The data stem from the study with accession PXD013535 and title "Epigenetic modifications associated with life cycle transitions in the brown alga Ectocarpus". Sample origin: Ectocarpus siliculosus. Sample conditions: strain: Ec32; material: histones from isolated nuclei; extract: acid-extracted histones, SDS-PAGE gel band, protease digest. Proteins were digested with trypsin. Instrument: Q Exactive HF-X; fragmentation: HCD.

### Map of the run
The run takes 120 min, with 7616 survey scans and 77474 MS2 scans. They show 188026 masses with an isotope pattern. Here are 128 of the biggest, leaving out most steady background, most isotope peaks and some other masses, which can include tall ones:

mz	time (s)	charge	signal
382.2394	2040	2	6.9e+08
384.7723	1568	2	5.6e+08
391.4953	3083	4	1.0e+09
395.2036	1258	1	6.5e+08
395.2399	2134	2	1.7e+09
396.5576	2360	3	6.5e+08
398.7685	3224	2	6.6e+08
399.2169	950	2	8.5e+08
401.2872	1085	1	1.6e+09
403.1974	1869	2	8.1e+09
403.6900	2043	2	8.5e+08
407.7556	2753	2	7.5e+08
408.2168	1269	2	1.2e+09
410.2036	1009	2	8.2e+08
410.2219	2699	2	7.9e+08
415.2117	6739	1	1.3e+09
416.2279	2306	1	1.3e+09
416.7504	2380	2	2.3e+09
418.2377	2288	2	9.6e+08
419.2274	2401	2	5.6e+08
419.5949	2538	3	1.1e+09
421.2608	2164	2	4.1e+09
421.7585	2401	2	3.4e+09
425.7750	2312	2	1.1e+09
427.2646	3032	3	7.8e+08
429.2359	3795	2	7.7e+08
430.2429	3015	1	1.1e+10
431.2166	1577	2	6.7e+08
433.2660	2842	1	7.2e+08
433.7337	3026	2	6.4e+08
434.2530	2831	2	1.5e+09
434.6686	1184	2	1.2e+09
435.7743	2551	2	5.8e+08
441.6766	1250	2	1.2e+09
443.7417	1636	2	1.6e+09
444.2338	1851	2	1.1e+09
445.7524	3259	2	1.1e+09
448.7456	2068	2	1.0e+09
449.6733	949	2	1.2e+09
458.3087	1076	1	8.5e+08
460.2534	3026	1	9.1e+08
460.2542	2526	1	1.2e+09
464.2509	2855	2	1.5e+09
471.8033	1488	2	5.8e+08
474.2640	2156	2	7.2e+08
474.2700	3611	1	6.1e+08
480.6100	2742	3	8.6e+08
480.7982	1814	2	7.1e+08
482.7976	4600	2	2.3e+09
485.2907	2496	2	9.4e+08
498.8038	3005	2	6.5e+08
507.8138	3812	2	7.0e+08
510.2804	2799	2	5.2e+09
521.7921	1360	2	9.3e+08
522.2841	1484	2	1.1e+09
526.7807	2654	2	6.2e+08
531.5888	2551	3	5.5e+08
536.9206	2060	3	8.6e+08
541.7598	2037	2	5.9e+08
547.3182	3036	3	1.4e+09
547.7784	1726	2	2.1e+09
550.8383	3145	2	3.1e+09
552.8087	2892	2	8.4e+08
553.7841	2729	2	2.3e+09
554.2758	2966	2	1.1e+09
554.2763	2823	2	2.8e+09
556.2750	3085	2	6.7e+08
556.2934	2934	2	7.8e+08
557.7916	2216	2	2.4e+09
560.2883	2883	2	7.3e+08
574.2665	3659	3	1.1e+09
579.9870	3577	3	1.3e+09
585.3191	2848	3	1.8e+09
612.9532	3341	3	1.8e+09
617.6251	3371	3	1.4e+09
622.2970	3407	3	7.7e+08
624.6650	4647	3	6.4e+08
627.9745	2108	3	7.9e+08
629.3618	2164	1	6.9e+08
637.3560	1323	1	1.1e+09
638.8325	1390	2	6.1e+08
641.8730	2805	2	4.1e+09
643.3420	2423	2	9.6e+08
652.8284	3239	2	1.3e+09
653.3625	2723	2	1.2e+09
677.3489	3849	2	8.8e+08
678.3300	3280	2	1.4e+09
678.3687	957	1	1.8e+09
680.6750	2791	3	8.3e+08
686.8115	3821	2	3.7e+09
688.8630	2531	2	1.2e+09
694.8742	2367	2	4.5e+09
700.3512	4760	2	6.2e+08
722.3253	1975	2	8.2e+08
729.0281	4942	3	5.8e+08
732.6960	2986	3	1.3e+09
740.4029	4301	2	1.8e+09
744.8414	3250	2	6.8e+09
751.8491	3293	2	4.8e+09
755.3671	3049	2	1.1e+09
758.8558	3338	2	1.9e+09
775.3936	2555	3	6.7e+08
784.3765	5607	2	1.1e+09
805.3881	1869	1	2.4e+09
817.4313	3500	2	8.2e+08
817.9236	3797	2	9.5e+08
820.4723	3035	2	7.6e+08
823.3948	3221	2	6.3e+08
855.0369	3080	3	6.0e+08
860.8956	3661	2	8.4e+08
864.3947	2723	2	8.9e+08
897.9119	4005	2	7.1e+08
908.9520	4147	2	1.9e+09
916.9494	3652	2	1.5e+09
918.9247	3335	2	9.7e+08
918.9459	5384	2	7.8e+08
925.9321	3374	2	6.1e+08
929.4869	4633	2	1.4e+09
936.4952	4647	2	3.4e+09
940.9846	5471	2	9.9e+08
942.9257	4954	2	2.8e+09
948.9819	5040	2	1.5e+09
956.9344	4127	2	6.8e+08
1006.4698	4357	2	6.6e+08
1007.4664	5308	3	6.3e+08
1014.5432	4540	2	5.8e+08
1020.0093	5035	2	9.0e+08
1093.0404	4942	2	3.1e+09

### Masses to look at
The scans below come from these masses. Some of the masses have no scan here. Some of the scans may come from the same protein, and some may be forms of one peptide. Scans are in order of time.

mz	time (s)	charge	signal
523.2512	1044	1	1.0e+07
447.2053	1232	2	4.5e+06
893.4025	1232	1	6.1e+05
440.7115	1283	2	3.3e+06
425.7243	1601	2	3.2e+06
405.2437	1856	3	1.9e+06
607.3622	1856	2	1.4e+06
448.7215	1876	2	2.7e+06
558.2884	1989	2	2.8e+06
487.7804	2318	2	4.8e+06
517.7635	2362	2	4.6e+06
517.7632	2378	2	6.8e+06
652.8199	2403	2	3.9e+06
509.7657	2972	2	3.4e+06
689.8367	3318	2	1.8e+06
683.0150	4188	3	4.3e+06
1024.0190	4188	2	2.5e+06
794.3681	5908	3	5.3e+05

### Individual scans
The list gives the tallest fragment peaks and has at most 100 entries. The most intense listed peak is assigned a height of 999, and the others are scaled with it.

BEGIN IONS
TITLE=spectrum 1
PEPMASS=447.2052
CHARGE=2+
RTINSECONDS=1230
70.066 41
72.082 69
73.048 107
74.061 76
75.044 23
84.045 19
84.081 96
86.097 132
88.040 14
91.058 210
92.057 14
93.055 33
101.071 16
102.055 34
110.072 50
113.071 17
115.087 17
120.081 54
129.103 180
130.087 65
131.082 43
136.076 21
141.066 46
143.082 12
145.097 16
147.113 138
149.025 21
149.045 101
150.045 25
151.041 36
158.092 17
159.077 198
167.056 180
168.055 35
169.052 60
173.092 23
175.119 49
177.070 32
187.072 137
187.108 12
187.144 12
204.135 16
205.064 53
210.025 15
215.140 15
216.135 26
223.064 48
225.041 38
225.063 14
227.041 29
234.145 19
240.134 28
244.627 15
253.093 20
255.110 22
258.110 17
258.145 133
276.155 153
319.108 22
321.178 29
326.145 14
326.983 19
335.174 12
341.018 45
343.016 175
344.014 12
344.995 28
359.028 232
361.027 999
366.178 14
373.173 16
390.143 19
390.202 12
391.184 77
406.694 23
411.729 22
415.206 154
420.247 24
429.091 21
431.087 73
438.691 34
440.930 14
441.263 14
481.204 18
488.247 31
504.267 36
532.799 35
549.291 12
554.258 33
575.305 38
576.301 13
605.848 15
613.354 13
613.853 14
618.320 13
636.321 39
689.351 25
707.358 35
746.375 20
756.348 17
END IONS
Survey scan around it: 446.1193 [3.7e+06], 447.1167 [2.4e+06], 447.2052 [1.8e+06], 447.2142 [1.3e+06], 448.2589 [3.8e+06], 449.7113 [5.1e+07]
Matches:
* M[Oxidation]GNALDEK [almost certain, 99%]
Source protein: Uncharacterized protein (Esi_0015_0135, D8LFM2)
Identified fragments: imm. E-H2O at 84.045, imm. K-NH3 at 84.081, imm. L/I at 86.097, imm. D at 88.040, imm. E at 102.055, y1-H2O at 129.103, y1-NH3 at 130.087, b2-CH4SO at 141.066, y1 at 147.113, a2 at 177.070, b2 at 205.064, b3-CH4SO at 255.110, y2-H2O at 258.145, y2 at 276.155, b3 at 319.108, b4-CH4SO at 326.145, y3-H2O at 373.173, b4 at 390.143, y3 at 391.184, precursor-CH4SO 2+ at 415.206, precursor-NH3 2+ at 438.691, y4 at 504.267, b6-CH4SO at 554.258, y5 at 575.305, y6 at 689.351, y7 at 746.375
Looks chimeric with: DAASEVSSK (2+), giving b2 at 187.072, y2 at 234.145, b3 at 258.110, y3 at 321.178, y4 at 420.247, y5 at 549.291, y6 at 636.321, y7 at 707.358

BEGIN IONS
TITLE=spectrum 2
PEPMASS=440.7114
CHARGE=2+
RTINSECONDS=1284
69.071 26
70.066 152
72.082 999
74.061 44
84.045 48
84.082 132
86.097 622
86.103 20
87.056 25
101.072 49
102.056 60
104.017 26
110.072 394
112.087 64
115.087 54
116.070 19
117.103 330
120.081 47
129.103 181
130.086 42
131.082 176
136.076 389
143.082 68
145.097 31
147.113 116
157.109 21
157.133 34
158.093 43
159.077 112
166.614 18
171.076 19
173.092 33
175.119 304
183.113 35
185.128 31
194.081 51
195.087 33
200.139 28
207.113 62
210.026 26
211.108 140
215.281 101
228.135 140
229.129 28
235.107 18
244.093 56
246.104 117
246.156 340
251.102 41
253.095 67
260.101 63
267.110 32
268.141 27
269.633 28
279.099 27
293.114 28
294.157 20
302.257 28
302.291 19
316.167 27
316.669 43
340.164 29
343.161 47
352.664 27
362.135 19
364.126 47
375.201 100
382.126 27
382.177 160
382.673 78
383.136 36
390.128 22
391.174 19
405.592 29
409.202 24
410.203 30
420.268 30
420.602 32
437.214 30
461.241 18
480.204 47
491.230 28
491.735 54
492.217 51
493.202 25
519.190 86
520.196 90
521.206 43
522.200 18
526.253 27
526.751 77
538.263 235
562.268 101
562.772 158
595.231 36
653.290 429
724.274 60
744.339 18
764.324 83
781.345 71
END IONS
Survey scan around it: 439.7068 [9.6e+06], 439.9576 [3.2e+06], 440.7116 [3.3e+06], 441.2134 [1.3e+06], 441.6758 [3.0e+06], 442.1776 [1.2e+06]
Matches:
* VQDYEAR [almost certain, 99%]
Source protein: Uncharacterized protein (Esi_0015_0135, D8LFM2)
Identified fragments: imm. V at 72.082, imm. E-H2O at 84.045, imm. Q at 101.072, imm. E at 102.056, imm. R-NH3 at 112.087, imm. Y at 136.076, y1-H2O at 157.109, y1-NH3 at 158.093, y1 at 175.119, a2 at 200.139, b2-NH3 at 211.108, b2 at 228.135, y2-NH3 at 229.129, internal-QD at 244.093, y2 at 246.156, internal-DY-CO at 251.102, y4 2+ at 269.633, internal-DY at 279.099, internal-YE at 293.114, b3 at 343.161, y3 at 375.201, y6-H2O 2+ at 382.177, y6 2+ at 391.174, y4 at 538.263, y5 at 653.290, y6-NH3 at 764.324, y6 at 781.345

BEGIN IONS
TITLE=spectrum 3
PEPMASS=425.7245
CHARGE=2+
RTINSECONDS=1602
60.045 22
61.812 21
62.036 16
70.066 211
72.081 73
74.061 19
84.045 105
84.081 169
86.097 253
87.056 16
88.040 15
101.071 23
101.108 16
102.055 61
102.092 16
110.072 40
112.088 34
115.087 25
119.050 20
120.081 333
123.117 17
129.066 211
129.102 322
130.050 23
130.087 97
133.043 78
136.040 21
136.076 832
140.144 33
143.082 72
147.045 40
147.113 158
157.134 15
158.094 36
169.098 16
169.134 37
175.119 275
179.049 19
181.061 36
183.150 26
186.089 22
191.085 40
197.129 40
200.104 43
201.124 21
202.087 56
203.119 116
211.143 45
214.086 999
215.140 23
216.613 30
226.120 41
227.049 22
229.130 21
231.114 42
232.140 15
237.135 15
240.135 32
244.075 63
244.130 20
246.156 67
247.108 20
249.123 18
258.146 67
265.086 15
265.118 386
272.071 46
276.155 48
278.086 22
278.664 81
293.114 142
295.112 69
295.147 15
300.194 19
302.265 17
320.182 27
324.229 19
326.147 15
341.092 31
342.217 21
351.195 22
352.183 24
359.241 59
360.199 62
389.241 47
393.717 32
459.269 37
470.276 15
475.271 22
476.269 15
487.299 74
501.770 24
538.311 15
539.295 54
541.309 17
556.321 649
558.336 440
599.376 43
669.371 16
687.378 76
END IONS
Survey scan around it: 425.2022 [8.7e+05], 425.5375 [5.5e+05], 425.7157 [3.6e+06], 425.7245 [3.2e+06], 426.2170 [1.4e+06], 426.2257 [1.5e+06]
Matches:
* YEAQIAR [almost certain, 98%]
Source protein: Uncharacterized protein (Esi_0015_0135, D8LFM2)
Identified fragments: imm. E-H2O at 84.045, imm. L/I at 86.097, imm. Q at 101.071, imm. E at 102.055, imm. R-NH3 at 112.088, imm. Y at 136.076, y1-NH3 at 158.094, y1 at 175.119, y2-NH3 at 229.130, y2 at 246.156, a2 at 265.118, b2 at 293.114, y3-NH3 at 342.217, y3 at 359.241, y4-NH3 at 470.276, y4 at 487.299, y5-NH3 at 541.309, y5 at 558.336, y6-H2O at 669.371, y6 at 687.378

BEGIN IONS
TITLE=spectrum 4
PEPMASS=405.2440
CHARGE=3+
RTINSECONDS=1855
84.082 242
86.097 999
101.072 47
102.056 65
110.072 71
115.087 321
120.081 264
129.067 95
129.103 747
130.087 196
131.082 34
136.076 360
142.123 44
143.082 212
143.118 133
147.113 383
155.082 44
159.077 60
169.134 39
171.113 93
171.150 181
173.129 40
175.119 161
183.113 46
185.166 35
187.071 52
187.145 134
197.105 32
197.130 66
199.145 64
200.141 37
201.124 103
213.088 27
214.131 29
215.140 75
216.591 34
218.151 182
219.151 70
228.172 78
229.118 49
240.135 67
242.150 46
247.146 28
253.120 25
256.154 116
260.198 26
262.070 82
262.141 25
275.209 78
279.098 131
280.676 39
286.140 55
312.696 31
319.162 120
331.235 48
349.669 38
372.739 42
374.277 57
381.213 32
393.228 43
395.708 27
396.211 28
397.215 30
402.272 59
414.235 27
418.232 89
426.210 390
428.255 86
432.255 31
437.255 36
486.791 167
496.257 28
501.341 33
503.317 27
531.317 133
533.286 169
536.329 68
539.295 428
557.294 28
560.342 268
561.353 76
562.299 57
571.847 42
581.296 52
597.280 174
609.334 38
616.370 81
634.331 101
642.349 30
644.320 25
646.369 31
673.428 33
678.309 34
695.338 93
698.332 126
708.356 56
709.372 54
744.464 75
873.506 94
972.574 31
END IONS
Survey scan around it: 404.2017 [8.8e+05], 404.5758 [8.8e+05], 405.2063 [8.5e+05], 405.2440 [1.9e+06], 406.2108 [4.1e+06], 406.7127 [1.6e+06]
Matches:
* AAVVEKDVAIAK [almost certain, 99%]
Source protein: Uncharacterized protein (Esi_0015_0135, D8LFM2)
Identified fragments: imm. K-NH3 at 84.082, imm. L/I at 86.097, imm. E at 102.056, a2 at 115.087, y1-H2O at 129.103, y1-NH3 at 130.087, b2 at 143.082, y1 at 147.113, y2-H2O at 200.141, y2-NH3 at 201.124, y2 at 218.151, b3 at 242.150, internal-DVA at 286.140, y3 at 331.235, y7 2+ at 372.739, y4 at 402.272, internal-KDVA at 414.235, y8-H2O 2+ at 428.255, y8 2+ at 437.255, y9 2+ at 486.791, y5 at 501.341, y10 2+ at 536.329, y11 2+ at 571.847, y6 at 616.370, y7 at 744.464, y8 at 873.506, y9 at 972.574

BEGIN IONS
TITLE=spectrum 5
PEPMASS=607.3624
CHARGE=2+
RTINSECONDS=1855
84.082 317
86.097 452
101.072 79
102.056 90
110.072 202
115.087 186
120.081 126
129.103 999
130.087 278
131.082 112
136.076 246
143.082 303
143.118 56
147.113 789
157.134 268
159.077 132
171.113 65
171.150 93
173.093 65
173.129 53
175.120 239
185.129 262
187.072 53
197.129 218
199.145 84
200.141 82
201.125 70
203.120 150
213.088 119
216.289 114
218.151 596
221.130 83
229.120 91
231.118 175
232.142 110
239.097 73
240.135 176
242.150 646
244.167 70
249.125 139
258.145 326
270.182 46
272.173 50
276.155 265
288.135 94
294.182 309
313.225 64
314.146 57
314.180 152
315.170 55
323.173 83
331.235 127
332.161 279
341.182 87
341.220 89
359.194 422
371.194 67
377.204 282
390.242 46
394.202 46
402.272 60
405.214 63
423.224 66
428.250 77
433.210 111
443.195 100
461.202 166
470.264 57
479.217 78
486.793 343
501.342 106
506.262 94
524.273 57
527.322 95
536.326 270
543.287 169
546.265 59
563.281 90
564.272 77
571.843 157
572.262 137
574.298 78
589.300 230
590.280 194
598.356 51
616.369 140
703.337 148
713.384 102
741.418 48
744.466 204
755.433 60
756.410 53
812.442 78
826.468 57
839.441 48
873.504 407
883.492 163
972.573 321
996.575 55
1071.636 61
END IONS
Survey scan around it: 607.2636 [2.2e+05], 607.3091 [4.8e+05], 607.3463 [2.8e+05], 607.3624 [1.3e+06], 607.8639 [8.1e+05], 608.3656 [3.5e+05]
Same neutral mass as scan 4, at another charge and at about the same time. The peaks in common include scan 4's y5, y6, y7, y8, y9, y9 2+, y10 2+ and y11 2+.
Matches:
* AAVVEKDVAIAK [almost certain, 99%]
Source protein: Uncharacterized protein (Esi_0015_0135, D8LFM2)
Identified fragments: imm. K-NH3 at 84.082, imm. L/I at 86.097, imm. E at 102.056, a2 at 115.087, y1-H2O at 129.103, y1-NH3 at 130.087, b2 at 143.082, y1 at 147.113, y2-H2O at 200.141, y2-NH3 at 201.125, y2 at 218.151, b3 at 242.150, internal-AVV at 270.182, y3-H2O at 313.225, y3 at 331.235, b4 at 341.220, y4 at 402.272, y8-H2O 2+ at 428.250, b5 at 470.264, y9 2+ at 486.793, y5 at 501.342, y10-H2O 2+ at 527.322, y10 2+ at 536.326, y11 2+ at 571.843, b6 at 598.356, y6 at 616.369, b7 at 713.384, y7 at 744.466, y8 at 873.504, b9 at 883.492, y9 at 972.573, b10 at 996.575, y10 at 1071.636

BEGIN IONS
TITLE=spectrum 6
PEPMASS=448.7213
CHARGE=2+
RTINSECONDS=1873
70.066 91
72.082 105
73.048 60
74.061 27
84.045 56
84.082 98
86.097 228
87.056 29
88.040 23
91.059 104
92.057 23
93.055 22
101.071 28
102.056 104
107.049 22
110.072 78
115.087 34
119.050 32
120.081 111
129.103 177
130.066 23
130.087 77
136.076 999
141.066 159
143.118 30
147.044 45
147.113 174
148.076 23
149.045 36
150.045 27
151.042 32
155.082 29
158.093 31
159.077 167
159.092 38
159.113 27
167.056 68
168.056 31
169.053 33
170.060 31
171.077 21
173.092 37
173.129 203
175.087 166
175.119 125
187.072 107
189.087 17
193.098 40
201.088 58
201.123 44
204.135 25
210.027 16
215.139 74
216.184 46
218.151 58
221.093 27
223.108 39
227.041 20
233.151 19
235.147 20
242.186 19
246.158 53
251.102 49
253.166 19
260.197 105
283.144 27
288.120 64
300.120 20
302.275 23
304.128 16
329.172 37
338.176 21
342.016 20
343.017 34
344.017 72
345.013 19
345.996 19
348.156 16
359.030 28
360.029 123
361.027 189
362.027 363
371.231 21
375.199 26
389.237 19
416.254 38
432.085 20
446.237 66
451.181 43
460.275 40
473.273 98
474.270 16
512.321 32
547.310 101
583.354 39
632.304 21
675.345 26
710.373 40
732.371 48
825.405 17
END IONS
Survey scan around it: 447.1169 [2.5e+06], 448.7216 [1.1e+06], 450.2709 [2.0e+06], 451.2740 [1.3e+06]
Matches:
* ADYSAEIK [almost certain, 99%]
Source protein: Uncharacterized protein (Esi_0015_0135, D8LFM2)
Identified fragments: imm. E-H2O at 84.045, imm. K-NH3 at 84.082, imm. L/I at 86.097, imm. D at 88.040, imm. E at 102.056, y1-H2O at 129.103, y1-NH3 at 130.087, imm. Y at 136.076, y1 at 147.113, a2 at 159.077, b2 at 187.072, y2-H2O at 242.186, y2 at 260.197, internal-SAE at 288.120, y3-H2O at 371.231, y3 at 389.237, internal-YSAE at 451.181, y4 at 460.275, y5 at 547.310, y6 at 710.373, y7 at 825.405

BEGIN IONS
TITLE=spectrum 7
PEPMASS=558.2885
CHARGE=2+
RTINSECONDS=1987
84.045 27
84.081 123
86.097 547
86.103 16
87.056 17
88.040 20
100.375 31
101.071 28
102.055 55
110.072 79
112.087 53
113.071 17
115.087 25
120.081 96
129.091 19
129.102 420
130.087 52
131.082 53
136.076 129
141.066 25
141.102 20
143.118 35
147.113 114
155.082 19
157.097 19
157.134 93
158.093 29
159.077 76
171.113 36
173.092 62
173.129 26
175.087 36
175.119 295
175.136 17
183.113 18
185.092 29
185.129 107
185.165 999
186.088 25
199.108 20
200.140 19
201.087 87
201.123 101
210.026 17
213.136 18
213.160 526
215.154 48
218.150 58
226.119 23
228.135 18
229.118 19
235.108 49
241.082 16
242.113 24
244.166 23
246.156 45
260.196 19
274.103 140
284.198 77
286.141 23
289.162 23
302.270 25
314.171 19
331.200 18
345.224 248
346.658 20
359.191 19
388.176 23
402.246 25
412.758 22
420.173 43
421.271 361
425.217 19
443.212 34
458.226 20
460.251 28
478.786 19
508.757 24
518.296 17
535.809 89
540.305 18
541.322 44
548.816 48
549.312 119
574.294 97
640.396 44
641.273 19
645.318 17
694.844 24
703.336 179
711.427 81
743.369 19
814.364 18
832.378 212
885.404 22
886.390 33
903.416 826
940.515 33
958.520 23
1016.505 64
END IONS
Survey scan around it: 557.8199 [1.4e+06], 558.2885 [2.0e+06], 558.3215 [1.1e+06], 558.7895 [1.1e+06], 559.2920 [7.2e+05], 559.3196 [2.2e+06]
Matches:
* VLAEENDGIR [almost certain, 99%]
Source protein: Uncharacterized protein (Esi_0015_0135, D8LFM2)
Identified fragments: imm. E-H2O at 84.045, imm. L/I at 86.097, imm. N at 87.056, imm. D at 88.040, imm. E at 102.055, imm. R-NH3 at 112.087, internal-GI-CO at 143.118, internal-LA-CO at 157.134, y1-NH3 at 158.093, internal-GI at 171.113, internal-AE-CO at 173.092, y1 at 175.119, internal-LA at 185.129, a2 at 185.165, internal-AE at 201.087, b2 at 213.160, b3 at 284.198, internal-DGI at 286.141, internal-LAE at 314.171, y3 at 345.224, internal-LAEE at 443.212, y4 at 460.251, y9 2+ at 508.757, y5 at 574.294, y6 at 703.336, y7-H2O at 814.364, y7 at 832.378, y8-H2O at 885.404, y8-NH3 at 886.390, y8 at 903.416, y9 at 1016.505
Looks chimeric with: TGDIAVRLNR (2+), giving b2 at 159.077, b3 at 274.103, y2 at 289.162, y3 at 402.246, b5 at 458.226, b9 at 940.515

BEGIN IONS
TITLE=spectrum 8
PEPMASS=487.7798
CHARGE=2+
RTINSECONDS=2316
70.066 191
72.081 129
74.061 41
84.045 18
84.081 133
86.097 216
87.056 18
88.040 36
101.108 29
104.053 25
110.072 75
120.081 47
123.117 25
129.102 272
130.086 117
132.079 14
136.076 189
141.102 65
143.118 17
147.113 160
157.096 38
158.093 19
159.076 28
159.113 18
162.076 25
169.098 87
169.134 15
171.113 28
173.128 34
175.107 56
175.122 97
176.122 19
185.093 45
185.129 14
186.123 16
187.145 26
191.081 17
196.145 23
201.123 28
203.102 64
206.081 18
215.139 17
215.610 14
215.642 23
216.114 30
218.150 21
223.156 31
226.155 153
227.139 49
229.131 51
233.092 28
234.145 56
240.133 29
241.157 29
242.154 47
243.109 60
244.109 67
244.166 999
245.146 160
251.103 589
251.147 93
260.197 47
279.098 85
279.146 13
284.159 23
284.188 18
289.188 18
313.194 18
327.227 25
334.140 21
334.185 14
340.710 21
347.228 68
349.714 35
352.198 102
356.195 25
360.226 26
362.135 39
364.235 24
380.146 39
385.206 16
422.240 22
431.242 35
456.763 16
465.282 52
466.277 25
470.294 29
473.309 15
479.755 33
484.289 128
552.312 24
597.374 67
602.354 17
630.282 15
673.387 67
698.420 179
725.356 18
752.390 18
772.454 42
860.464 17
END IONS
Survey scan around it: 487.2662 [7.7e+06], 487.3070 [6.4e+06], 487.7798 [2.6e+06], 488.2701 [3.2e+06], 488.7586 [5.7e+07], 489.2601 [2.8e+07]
Matches:
* TTVAELAAAK [almost certain, 99%]
Source protein: Uncharacterized protein (Esi_0015_0135, D8LFM2)
Identified fragments: imm. V at 72.081, a1 at 74.061, imm. E-H2O at 84.045, imm. K-NH3 at 84.081, imm. L/I at 86.097, imm. K at 101.108, y1-H2O at 129.102, y1-NH3 at 130.086, y1 at 147.113, a2 at 175.107, b2-H2O at 185.093, y2-NH3 at 201.123, b2 at 203.102, y2 at 218.150, b3-H2O at 284.159, y3 at 289.188, y4 at 360.226, y5 at 473.309, y6 at 602.354, y7 at 673.387, y8 at 772.454
Looks chimeric with: DYTIHLSK (2+), giving y2 at 234.145, b2 at 279.098, y3 at 347.228, b3 at 380.146, y4 at 484.289, y5 at 597.374, y6 at 698.420

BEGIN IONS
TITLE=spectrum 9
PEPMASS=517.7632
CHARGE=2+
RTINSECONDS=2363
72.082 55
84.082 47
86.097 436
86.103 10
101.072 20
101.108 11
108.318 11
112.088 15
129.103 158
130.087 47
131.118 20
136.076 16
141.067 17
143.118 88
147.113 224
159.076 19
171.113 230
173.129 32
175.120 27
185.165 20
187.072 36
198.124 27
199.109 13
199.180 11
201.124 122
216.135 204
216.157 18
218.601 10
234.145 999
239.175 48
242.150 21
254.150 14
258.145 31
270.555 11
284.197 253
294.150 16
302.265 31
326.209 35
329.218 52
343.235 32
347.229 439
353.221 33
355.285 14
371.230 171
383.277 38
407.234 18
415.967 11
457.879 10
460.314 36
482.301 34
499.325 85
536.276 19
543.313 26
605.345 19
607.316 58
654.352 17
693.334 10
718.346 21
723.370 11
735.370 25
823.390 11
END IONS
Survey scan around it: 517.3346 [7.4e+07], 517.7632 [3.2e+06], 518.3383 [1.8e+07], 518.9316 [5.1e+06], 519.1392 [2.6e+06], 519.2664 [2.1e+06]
Matches:
* ADLQAELM[Oxidation]K [almost certain, 99%]
Source protein: Uncharacterized protein (Esi_0015_0135, D8LFM2)
Identified fragments: imm. K-NH3 at 84.082, imm. L/I at 86.097, imm. Q at 101.072, imm. K at 101.108, y1-H2O at 129.103, y1-NH3 at 130.087, y1 at 147.113, a2 at 159.076, b2 at 187.072, y2 at 294.150, y3-CH4SO at 343.235, y3 at 407.234, y4 at 536.276, y5-CH4SO at 543.313, y5 at 607.316, y6-NH3 at 718.346, b7-H2O at 723.370, y6 at 735.370

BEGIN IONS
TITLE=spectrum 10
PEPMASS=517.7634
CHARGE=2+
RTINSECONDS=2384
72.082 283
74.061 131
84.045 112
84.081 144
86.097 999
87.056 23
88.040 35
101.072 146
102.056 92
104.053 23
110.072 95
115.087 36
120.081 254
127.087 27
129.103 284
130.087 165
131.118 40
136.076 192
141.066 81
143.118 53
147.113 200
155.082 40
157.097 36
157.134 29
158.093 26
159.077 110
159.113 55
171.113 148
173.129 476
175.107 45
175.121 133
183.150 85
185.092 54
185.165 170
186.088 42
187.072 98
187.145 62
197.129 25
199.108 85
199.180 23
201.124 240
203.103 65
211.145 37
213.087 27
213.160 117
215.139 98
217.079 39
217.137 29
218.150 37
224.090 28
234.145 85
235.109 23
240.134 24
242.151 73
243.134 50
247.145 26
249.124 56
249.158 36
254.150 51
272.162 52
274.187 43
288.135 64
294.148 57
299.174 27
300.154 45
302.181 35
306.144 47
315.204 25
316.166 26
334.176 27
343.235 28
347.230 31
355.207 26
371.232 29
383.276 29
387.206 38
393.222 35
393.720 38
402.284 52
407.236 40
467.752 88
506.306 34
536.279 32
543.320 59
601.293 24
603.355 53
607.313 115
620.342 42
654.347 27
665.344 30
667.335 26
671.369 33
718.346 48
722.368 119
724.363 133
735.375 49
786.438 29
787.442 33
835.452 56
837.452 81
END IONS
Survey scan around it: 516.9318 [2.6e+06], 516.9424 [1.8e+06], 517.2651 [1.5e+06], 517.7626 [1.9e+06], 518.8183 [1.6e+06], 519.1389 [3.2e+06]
Same precursor as scan 9 and at about the same time. Shared peaks include scan 9's b2, y1, y2, y3, y4, y5 and y6.
Matches:
* ADLQAELM[Oxidation]K [almost certain, 99%]
Source protein: Uncharacterized protein (Esi_0015_0135, D8LFM2)
Identified fragments: imm. E-H2O at 84.045, imm. K-NH3 at 84.081, imm. L/I at 86.097, imm. D at 88.040, imm. Q at 101.072, imm. E at 102.056, imm. M at 104.053, y1-H2O at 129.103, y1-NH3 at 130.087, y1 at 147.113, a2 at 159.077, b2 at 187.072, a3 at 272.162, y2 at 294.148, b3 at 300.154, y3-CH4SO at 343.235, y3 at 407.236, y4 at 536.279, y5 at 607.313, y6-CH4SO at 671.369, y6-NH3 at 718.346, b7-NH3 at 724.363, y6 at 735.375
Looks chimeric with: SLIGGSSLSSK (2+), giving b2 at 201.124, y2 at 234.145, b4 at 371.232, y7 at 665.344, y8 at 722.368, y9 at 835.452

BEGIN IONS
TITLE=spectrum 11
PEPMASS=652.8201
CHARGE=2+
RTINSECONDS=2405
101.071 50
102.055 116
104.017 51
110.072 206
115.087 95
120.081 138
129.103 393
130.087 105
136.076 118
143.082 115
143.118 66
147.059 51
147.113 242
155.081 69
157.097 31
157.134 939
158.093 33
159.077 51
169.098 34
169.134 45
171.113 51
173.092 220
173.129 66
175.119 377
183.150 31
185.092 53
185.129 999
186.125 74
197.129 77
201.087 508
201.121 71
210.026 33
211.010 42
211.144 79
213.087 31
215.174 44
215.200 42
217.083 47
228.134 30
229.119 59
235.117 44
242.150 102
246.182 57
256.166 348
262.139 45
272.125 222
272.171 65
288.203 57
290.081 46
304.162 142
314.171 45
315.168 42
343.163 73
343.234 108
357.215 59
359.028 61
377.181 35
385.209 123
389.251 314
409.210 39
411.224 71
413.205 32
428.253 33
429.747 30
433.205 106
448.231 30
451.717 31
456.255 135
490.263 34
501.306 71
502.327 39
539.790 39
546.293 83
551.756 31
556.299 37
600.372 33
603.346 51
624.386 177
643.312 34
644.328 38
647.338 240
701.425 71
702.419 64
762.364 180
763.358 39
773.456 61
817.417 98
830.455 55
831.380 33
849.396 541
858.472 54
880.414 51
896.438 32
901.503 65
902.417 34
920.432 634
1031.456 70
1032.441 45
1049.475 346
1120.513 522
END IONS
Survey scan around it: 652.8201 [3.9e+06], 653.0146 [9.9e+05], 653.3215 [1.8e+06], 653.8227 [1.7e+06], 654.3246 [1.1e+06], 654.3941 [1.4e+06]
Matches:
* ALAEASDTLEER [almost certain, 99%]
Source protein: Uncharacterized protein (Esi_0015_0135, D8LFM2)
Identified fragments: imm. E at 102.055, a2 at 157.134, y1-NH3 at 158.093, internal-AS at 159.077, internal-AE-CO at 173.092, y1 at 175.119, b2 at 185.129, internal-AE at 201.087, internal-DT at 217.083, b3 at 256.166, internal-AEA at 272.125, y2 at 304.162, internal-LAE at 314.171, a4 at 357.215, b4 at 385.209, y3 at 433.205, y8-H2O 2+ at 451.717, y4 at 546.293, y10-H2O 2+ at 551.756, y5 at 647.338, y6 at 762.364, y7-H2O at 831.380, y7 at 849.396, y8-H2O at 902.417, y8 at 920.432, y9-NH3 at 1032.441, y9 at 1049.475, y10 at 1120.513

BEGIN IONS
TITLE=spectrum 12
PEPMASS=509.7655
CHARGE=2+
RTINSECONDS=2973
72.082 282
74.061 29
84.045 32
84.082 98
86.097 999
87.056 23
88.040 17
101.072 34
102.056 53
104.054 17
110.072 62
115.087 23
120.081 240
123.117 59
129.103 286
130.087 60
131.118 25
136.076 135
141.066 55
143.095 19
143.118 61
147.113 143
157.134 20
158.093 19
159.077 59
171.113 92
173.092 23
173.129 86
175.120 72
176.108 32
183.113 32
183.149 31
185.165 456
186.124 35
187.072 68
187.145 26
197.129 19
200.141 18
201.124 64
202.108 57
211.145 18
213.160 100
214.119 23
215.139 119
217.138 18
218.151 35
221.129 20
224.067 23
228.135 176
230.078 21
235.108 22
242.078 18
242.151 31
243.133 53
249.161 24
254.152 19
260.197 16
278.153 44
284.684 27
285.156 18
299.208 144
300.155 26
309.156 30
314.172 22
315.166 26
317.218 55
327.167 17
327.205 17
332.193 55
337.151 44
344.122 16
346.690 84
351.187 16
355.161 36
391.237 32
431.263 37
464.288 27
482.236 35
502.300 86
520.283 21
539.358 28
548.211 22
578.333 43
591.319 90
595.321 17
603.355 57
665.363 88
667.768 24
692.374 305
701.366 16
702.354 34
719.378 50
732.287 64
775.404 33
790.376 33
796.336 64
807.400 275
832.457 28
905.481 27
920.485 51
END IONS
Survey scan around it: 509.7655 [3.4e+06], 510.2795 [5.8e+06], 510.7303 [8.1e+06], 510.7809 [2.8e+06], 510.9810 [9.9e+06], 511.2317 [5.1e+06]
Compared with scan 9, this peptide measures about 16.00 Da lighter. Recurring here: that scan's b2 and y1. Moved by the same mass: that scan's y2 to 278.153, y3 to 391.237, y4 to 520.283, y5 to 591.319, y6 to 719.378.
Matches:
* ADLQAELMK [almost certain, 99%]
Source protein: Uncharacterized protein (Esi_0015_0135, D8LFM2)
Identified fragments: imm. E-H2O at 84.045, imm. K-NH3 at 84.082, imm. L/I at 86.097, imm. D at 88.040, imm. Q at 101.072, imm. E at 102.056, imm. M at 104.054, y1-H2O at 129.103, y1-NH3 at 130.087, y1 at 147.113, a2 at 159.077, b2 at 187.072, y2 at 278.153, b3 at 300.155, internal-AEL at 314.172, y6-H2O 2+ at 351.187, y3 at 391.237, y4 at 520.283, y5 at 591.319, y6-H2O at 701.366, y6-NH3 at 702.354, y6 at 719.378, y7 at 832.457
Looks chimeric with: VINDNFGIK (2+), giving b2 at 213.160, y2 at 260.197, y3 at 317.218, b3 at 327.205, y4 at 464.288, y5 at 578.333, y7 at 807.400, y8 at 920.485

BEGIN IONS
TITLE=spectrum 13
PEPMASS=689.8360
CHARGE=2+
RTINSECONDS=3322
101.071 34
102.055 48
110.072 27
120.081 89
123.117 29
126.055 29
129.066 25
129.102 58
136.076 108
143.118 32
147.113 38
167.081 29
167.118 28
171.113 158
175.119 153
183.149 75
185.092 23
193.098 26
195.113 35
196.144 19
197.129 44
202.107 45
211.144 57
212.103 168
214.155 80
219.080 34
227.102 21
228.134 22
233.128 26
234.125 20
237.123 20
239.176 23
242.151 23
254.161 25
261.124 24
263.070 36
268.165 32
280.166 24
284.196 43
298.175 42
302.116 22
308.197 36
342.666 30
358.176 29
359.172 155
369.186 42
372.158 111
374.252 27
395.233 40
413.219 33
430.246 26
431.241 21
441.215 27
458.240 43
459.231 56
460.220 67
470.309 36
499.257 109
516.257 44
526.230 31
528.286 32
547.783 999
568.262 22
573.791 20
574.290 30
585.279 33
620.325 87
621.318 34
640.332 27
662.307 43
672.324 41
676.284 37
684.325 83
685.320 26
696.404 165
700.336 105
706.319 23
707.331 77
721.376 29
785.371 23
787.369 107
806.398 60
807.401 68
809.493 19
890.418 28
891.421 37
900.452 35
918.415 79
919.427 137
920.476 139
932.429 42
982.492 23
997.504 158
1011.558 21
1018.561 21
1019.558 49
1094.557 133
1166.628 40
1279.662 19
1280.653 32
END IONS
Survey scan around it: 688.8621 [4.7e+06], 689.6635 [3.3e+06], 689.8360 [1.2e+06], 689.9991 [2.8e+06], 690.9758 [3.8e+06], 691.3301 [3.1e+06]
Matches:
* GYM[Oxidation]DSLPEPVVR [about even, 50%]
Source protein: Uncharacterized protein (Esi_0015_0135, D8LFM2), if the peptide is right
Identified fragments: imm. E at 102.055, imm. Y at 136.076, y1 at 175.119, a2 at 193.098, y4 at 470.309, y6 at 696.404, y7 at 809.493

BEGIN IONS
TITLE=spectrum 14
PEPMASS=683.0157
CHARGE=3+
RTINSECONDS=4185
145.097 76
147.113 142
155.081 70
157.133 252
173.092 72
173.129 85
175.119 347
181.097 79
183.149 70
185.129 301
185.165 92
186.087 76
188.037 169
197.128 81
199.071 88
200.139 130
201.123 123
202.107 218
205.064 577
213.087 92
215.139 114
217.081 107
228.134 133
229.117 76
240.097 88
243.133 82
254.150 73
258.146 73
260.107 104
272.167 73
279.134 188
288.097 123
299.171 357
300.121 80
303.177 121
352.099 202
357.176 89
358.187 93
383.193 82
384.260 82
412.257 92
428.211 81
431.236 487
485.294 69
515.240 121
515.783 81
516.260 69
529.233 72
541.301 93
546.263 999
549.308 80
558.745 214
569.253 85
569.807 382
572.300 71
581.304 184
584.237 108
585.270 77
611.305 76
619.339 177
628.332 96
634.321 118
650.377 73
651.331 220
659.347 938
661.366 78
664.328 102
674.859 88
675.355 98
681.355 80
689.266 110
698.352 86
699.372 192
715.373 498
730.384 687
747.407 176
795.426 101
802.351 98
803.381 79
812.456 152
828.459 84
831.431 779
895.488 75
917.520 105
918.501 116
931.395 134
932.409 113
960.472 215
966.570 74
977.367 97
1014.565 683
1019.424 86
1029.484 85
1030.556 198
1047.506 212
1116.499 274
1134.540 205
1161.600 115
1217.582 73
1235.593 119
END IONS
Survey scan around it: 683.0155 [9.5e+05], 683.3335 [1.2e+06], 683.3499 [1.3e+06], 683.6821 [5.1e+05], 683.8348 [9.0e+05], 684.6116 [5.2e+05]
Matches:
* IANLESALTSSETAIDQQR [almost certain, 99%]
Source protein: Uncharacterized protein (Esi_0015_0135, D8LFM2)
Identified fragments: internal-TA-CO at 145.097, internal-TA-H2O at 155.081, a2 at 157.133, internal-TA at 173.092, y1 at 175.119, b2 at 185.129, internal-AN at 186.087, internal-LT-H2O at 197.128, internal-ES-H2O at 199.071, internal-NL-CO at 200.139, internal-ID-CO at 201.123, internal-LT at 215.139, internal-ES at 217.081, internal-NL at 228.134, internal-ID at 229.117, internal-LE at 243.133, b3 at 299.171, y2 at 303.177, internal-NLE at 357.176, a4 at 384.260, b4 at 412.257, internal-ANLE at 428.211, y3 at 431.236, y4-NH3 at 529.233, b5 at 541.301, y4 at 546.263, b6-NH3 at 611.305, b6 at 628.332, y5 at 659.347, b7-H2O at 681.355, b7 at 699.372, y6 at 730.384, b8-NH3 at 795.426, b8 at 812.456, y7 at 831.431, b9-H2O at 895.488, y8 at 960.472, y9 at 1047.506, y10 at 1134.540, y11-H2O at 1217.582, y11 at 1235.593
Looks chimeric with: GM[Oxidation]M[Oxidation]PGILNMLEK (2+), giving y1 at 147.113, b2 at 205.064, b3 at 352.099, y5 at 634.321, y6 at 747.407, y9 at 1014.565, y10 at 1161.600

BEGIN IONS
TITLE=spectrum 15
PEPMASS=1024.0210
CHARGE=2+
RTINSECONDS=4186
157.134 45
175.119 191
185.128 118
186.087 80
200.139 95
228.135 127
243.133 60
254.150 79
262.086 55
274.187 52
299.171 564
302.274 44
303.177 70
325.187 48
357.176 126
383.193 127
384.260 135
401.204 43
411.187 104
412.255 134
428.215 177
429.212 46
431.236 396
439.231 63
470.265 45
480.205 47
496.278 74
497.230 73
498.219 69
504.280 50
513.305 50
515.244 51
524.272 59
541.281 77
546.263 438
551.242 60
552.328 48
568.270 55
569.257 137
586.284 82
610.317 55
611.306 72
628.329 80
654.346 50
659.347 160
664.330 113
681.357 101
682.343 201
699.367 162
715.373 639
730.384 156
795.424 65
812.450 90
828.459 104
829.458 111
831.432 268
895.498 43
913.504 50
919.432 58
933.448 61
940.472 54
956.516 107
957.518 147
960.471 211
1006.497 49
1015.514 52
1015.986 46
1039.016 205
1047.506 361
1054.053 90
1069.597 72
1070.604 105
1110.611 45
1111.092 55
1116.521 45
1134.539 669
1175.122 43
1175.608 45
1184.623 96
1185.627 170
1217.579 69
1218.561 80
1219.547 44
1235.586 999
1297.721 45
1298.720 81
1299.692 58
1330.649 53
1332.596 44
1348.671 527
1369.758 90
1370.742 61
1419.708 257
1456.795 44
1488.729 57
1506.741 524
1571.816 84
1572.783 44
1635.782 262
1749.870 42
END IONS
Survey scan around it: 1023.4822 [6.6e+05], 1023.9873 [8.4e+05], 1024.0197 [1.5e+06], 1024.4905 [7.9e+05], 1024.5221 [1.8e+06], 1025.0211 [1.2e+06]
Same neutral mass as scan 14, at another charge and at about the same time. Shared peaks include scan 14's y4, y5, y6, y7, y8, y9, y10 and y11.
Matches:
* IANLESALTSSETAIDQQR [almost certain, 99%]
Source protein: Uncharacterized protein (Esi_0015_0135, D8LFM2)
Identified fragments: a2 at 157.134, y1 at 175.119, b2 at 185.128, internal-AN at 186.087, internal-NL-CO at 200.139, internal-NL at 228.135, internal-LE at 243.133, b3 at 299.171, y2 at 303.177, internal-NLE at 357.176, a4 at 384.260, internal-LESA at 401.204, b4 at 412.255, internal-ANLE at 428.215, y3 at 431.236, b5-NH3 at 524.272, y4 at 546.263, b6-H2O at 610.317, b6-NH3 at 611.306, b6 at 628.329, y5 at 659.347, b7-H2O at 681.357, b7-NH3 at 682.343, b7 at 699.367, y6 at 730.384, b8-NH3 at 795.424, b8 at 812.450, y7 at 831.432, b9 at 913.504, y8 at 960.471, precursor-NH3 2+ at 1015.514, y9 at 1047.506, y10-H2O at 1116.521, y10 at 1134.539, y11-H2O at 1217.579, y11-NH3 at 1218.561, y11 at 1235.586, y12-H2O at 1330.649, y12 at 1348.671, y13 at 1419.708, y14-H2O at 1488.729, y14 at 1506.741, y15 at 1635.782

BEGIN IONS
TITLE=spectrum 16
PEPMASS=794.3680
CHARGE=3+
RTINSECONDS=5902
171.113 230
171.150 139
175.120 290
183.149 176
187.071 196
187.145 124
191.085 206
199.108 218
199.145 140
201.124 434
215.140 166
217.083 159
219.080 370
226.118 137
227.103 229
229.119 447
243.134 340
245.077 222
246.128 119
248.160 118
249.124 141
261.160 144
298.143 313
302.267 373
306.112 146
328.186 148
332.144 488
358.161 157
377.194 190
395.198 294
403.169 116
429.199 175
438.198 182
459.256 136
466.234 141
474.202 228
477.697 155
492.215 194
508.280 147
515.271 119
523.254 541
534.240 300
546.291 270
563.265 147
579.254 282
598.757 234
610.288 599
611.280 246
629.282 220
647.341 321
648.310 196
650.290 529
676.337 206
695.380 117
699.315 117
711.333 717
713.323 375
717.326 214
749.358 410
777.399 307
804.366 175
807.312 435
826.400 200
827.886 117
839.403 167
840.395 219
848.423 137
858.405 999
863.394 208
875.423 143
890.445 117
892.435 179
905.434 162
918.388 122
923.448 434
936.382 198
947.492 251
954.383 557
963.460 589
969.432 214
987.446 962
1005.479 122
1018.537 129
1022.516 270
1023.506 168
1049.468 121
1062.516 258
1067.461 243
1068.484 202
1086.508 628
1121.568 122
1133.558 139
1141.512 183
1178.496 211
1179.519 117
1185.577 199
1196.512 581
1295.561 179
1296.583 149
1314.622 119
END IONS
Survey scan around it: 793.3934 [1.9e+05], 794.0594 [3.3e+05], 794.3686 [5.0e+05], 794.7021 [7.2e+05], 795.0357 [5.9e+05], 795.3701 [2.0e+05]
Matches:
* M[Oxidation]ASSVGEEFLEVVEFTSGAM[Oxidation]TK [almost certain, 99%]
Source protein: Uncharacterized protein (Esi_0015_0135, D8LFM2)
Identified fragments: a2 at 191.085, b2 at 219.080, y2 at 248.160, b3 at 306.112, internal-EVV at 328.186, y3 at 395.198, y5-CH4SO at 459.256, y4 at 466.234, b5-H2O at 474.202, b5 at 492.215, y5 at 523.254, y6-CH4SO at 546.291, y6 at 610.288, y7 at 711.333, b8 at 807.312, y8-H2O at 840.395, y8 at 858.405, y9-CH4SO at 923.448, b9-H2O at 936.382, b9 at 954.383, y9-H2O at 969.432, y9 at 987.446, y10-CH4SO at 1022.516, b10-H2O at 1049.468, b10 at 1067.461, y10-H2O at 1068.484, y10 at 1086.508, b11-H2O at 1178.496, y11 at 1185.577, b11 at 1196.512, b12 at 1295.561, y12 at 1314.622

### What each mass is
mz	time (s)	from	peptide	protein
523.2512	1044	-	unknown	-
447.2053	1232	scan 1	M[Oxidation]GNALDEK	Uncharacterized protein (D8LFM2)
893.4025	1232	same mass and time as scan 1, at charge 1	M[Oxidation]GNALDEK	Uncharacterized protein (D8LFM2)
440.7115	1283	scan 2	VQDYEAR	Uncharacterized protein (D8LFM2)
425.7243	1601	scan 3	YEAQIAR	Uncharacterized protein (D8LFM2)
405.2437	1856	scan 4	AAVVEKDVAIAK	Uncharacterized protein (D8LFM2)
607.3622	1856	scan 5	AAVVEKDVAIAK	Uncharacterized protein (D8LFM2)
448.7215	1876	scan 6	ADYSAEIK	Uncharacterized protein (D8LFM2)
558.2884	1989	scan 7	VLAEENDGIR	Uncharacterized protein (D8LFM2)
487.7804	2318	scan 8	TTVAELAAAK	Uncharacterized protein (D8LFM2)
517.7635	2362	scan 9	ADLQAELM[Oxidation]K	Uncharacterized protein (D8LFM2)
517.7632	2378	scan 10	ADLQAELM[Oxidation]K	Uncharacterized protein (D8LFM2)
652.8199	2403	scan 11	ALAEASDTLEER	Uncharacterized protein (D8LFM2)
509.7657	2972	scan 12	ADLQAELMK	Uncharacterized protein (D8LFM2)
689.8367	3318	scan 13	GYM[Oxidation]DSLPEPVVR (uncertain)	Uncharacterized protein (D8LFM2), if the peptide is right
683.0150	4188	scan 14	IANLESALTSSETAIDQQR	Uncharacterized protein (D8LFM2)
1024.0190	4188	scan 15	IANLESALTSSETAIDQQR	Uncharacterized protein (D8LFM2)
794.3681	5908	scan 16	M[Oxidation]ASSVGEEFLEVVEFTSGAM[Oxidation]TK	Uncharacterized protein (D8LFM2)

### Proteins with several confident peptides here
- Scans 1, 2, 3, 4, 5, 6, 7, 8, 9, 10, 11, 12, 14, 15 and 16: 11 peptides of Uncharacterized protein (Esi_0015_0135, D8LFM2). These scans cover residues 183-204, 217-223, 264-285, 327-345, 348-365 and 378-413 of its 595 residues. Scan 13 may belong here too.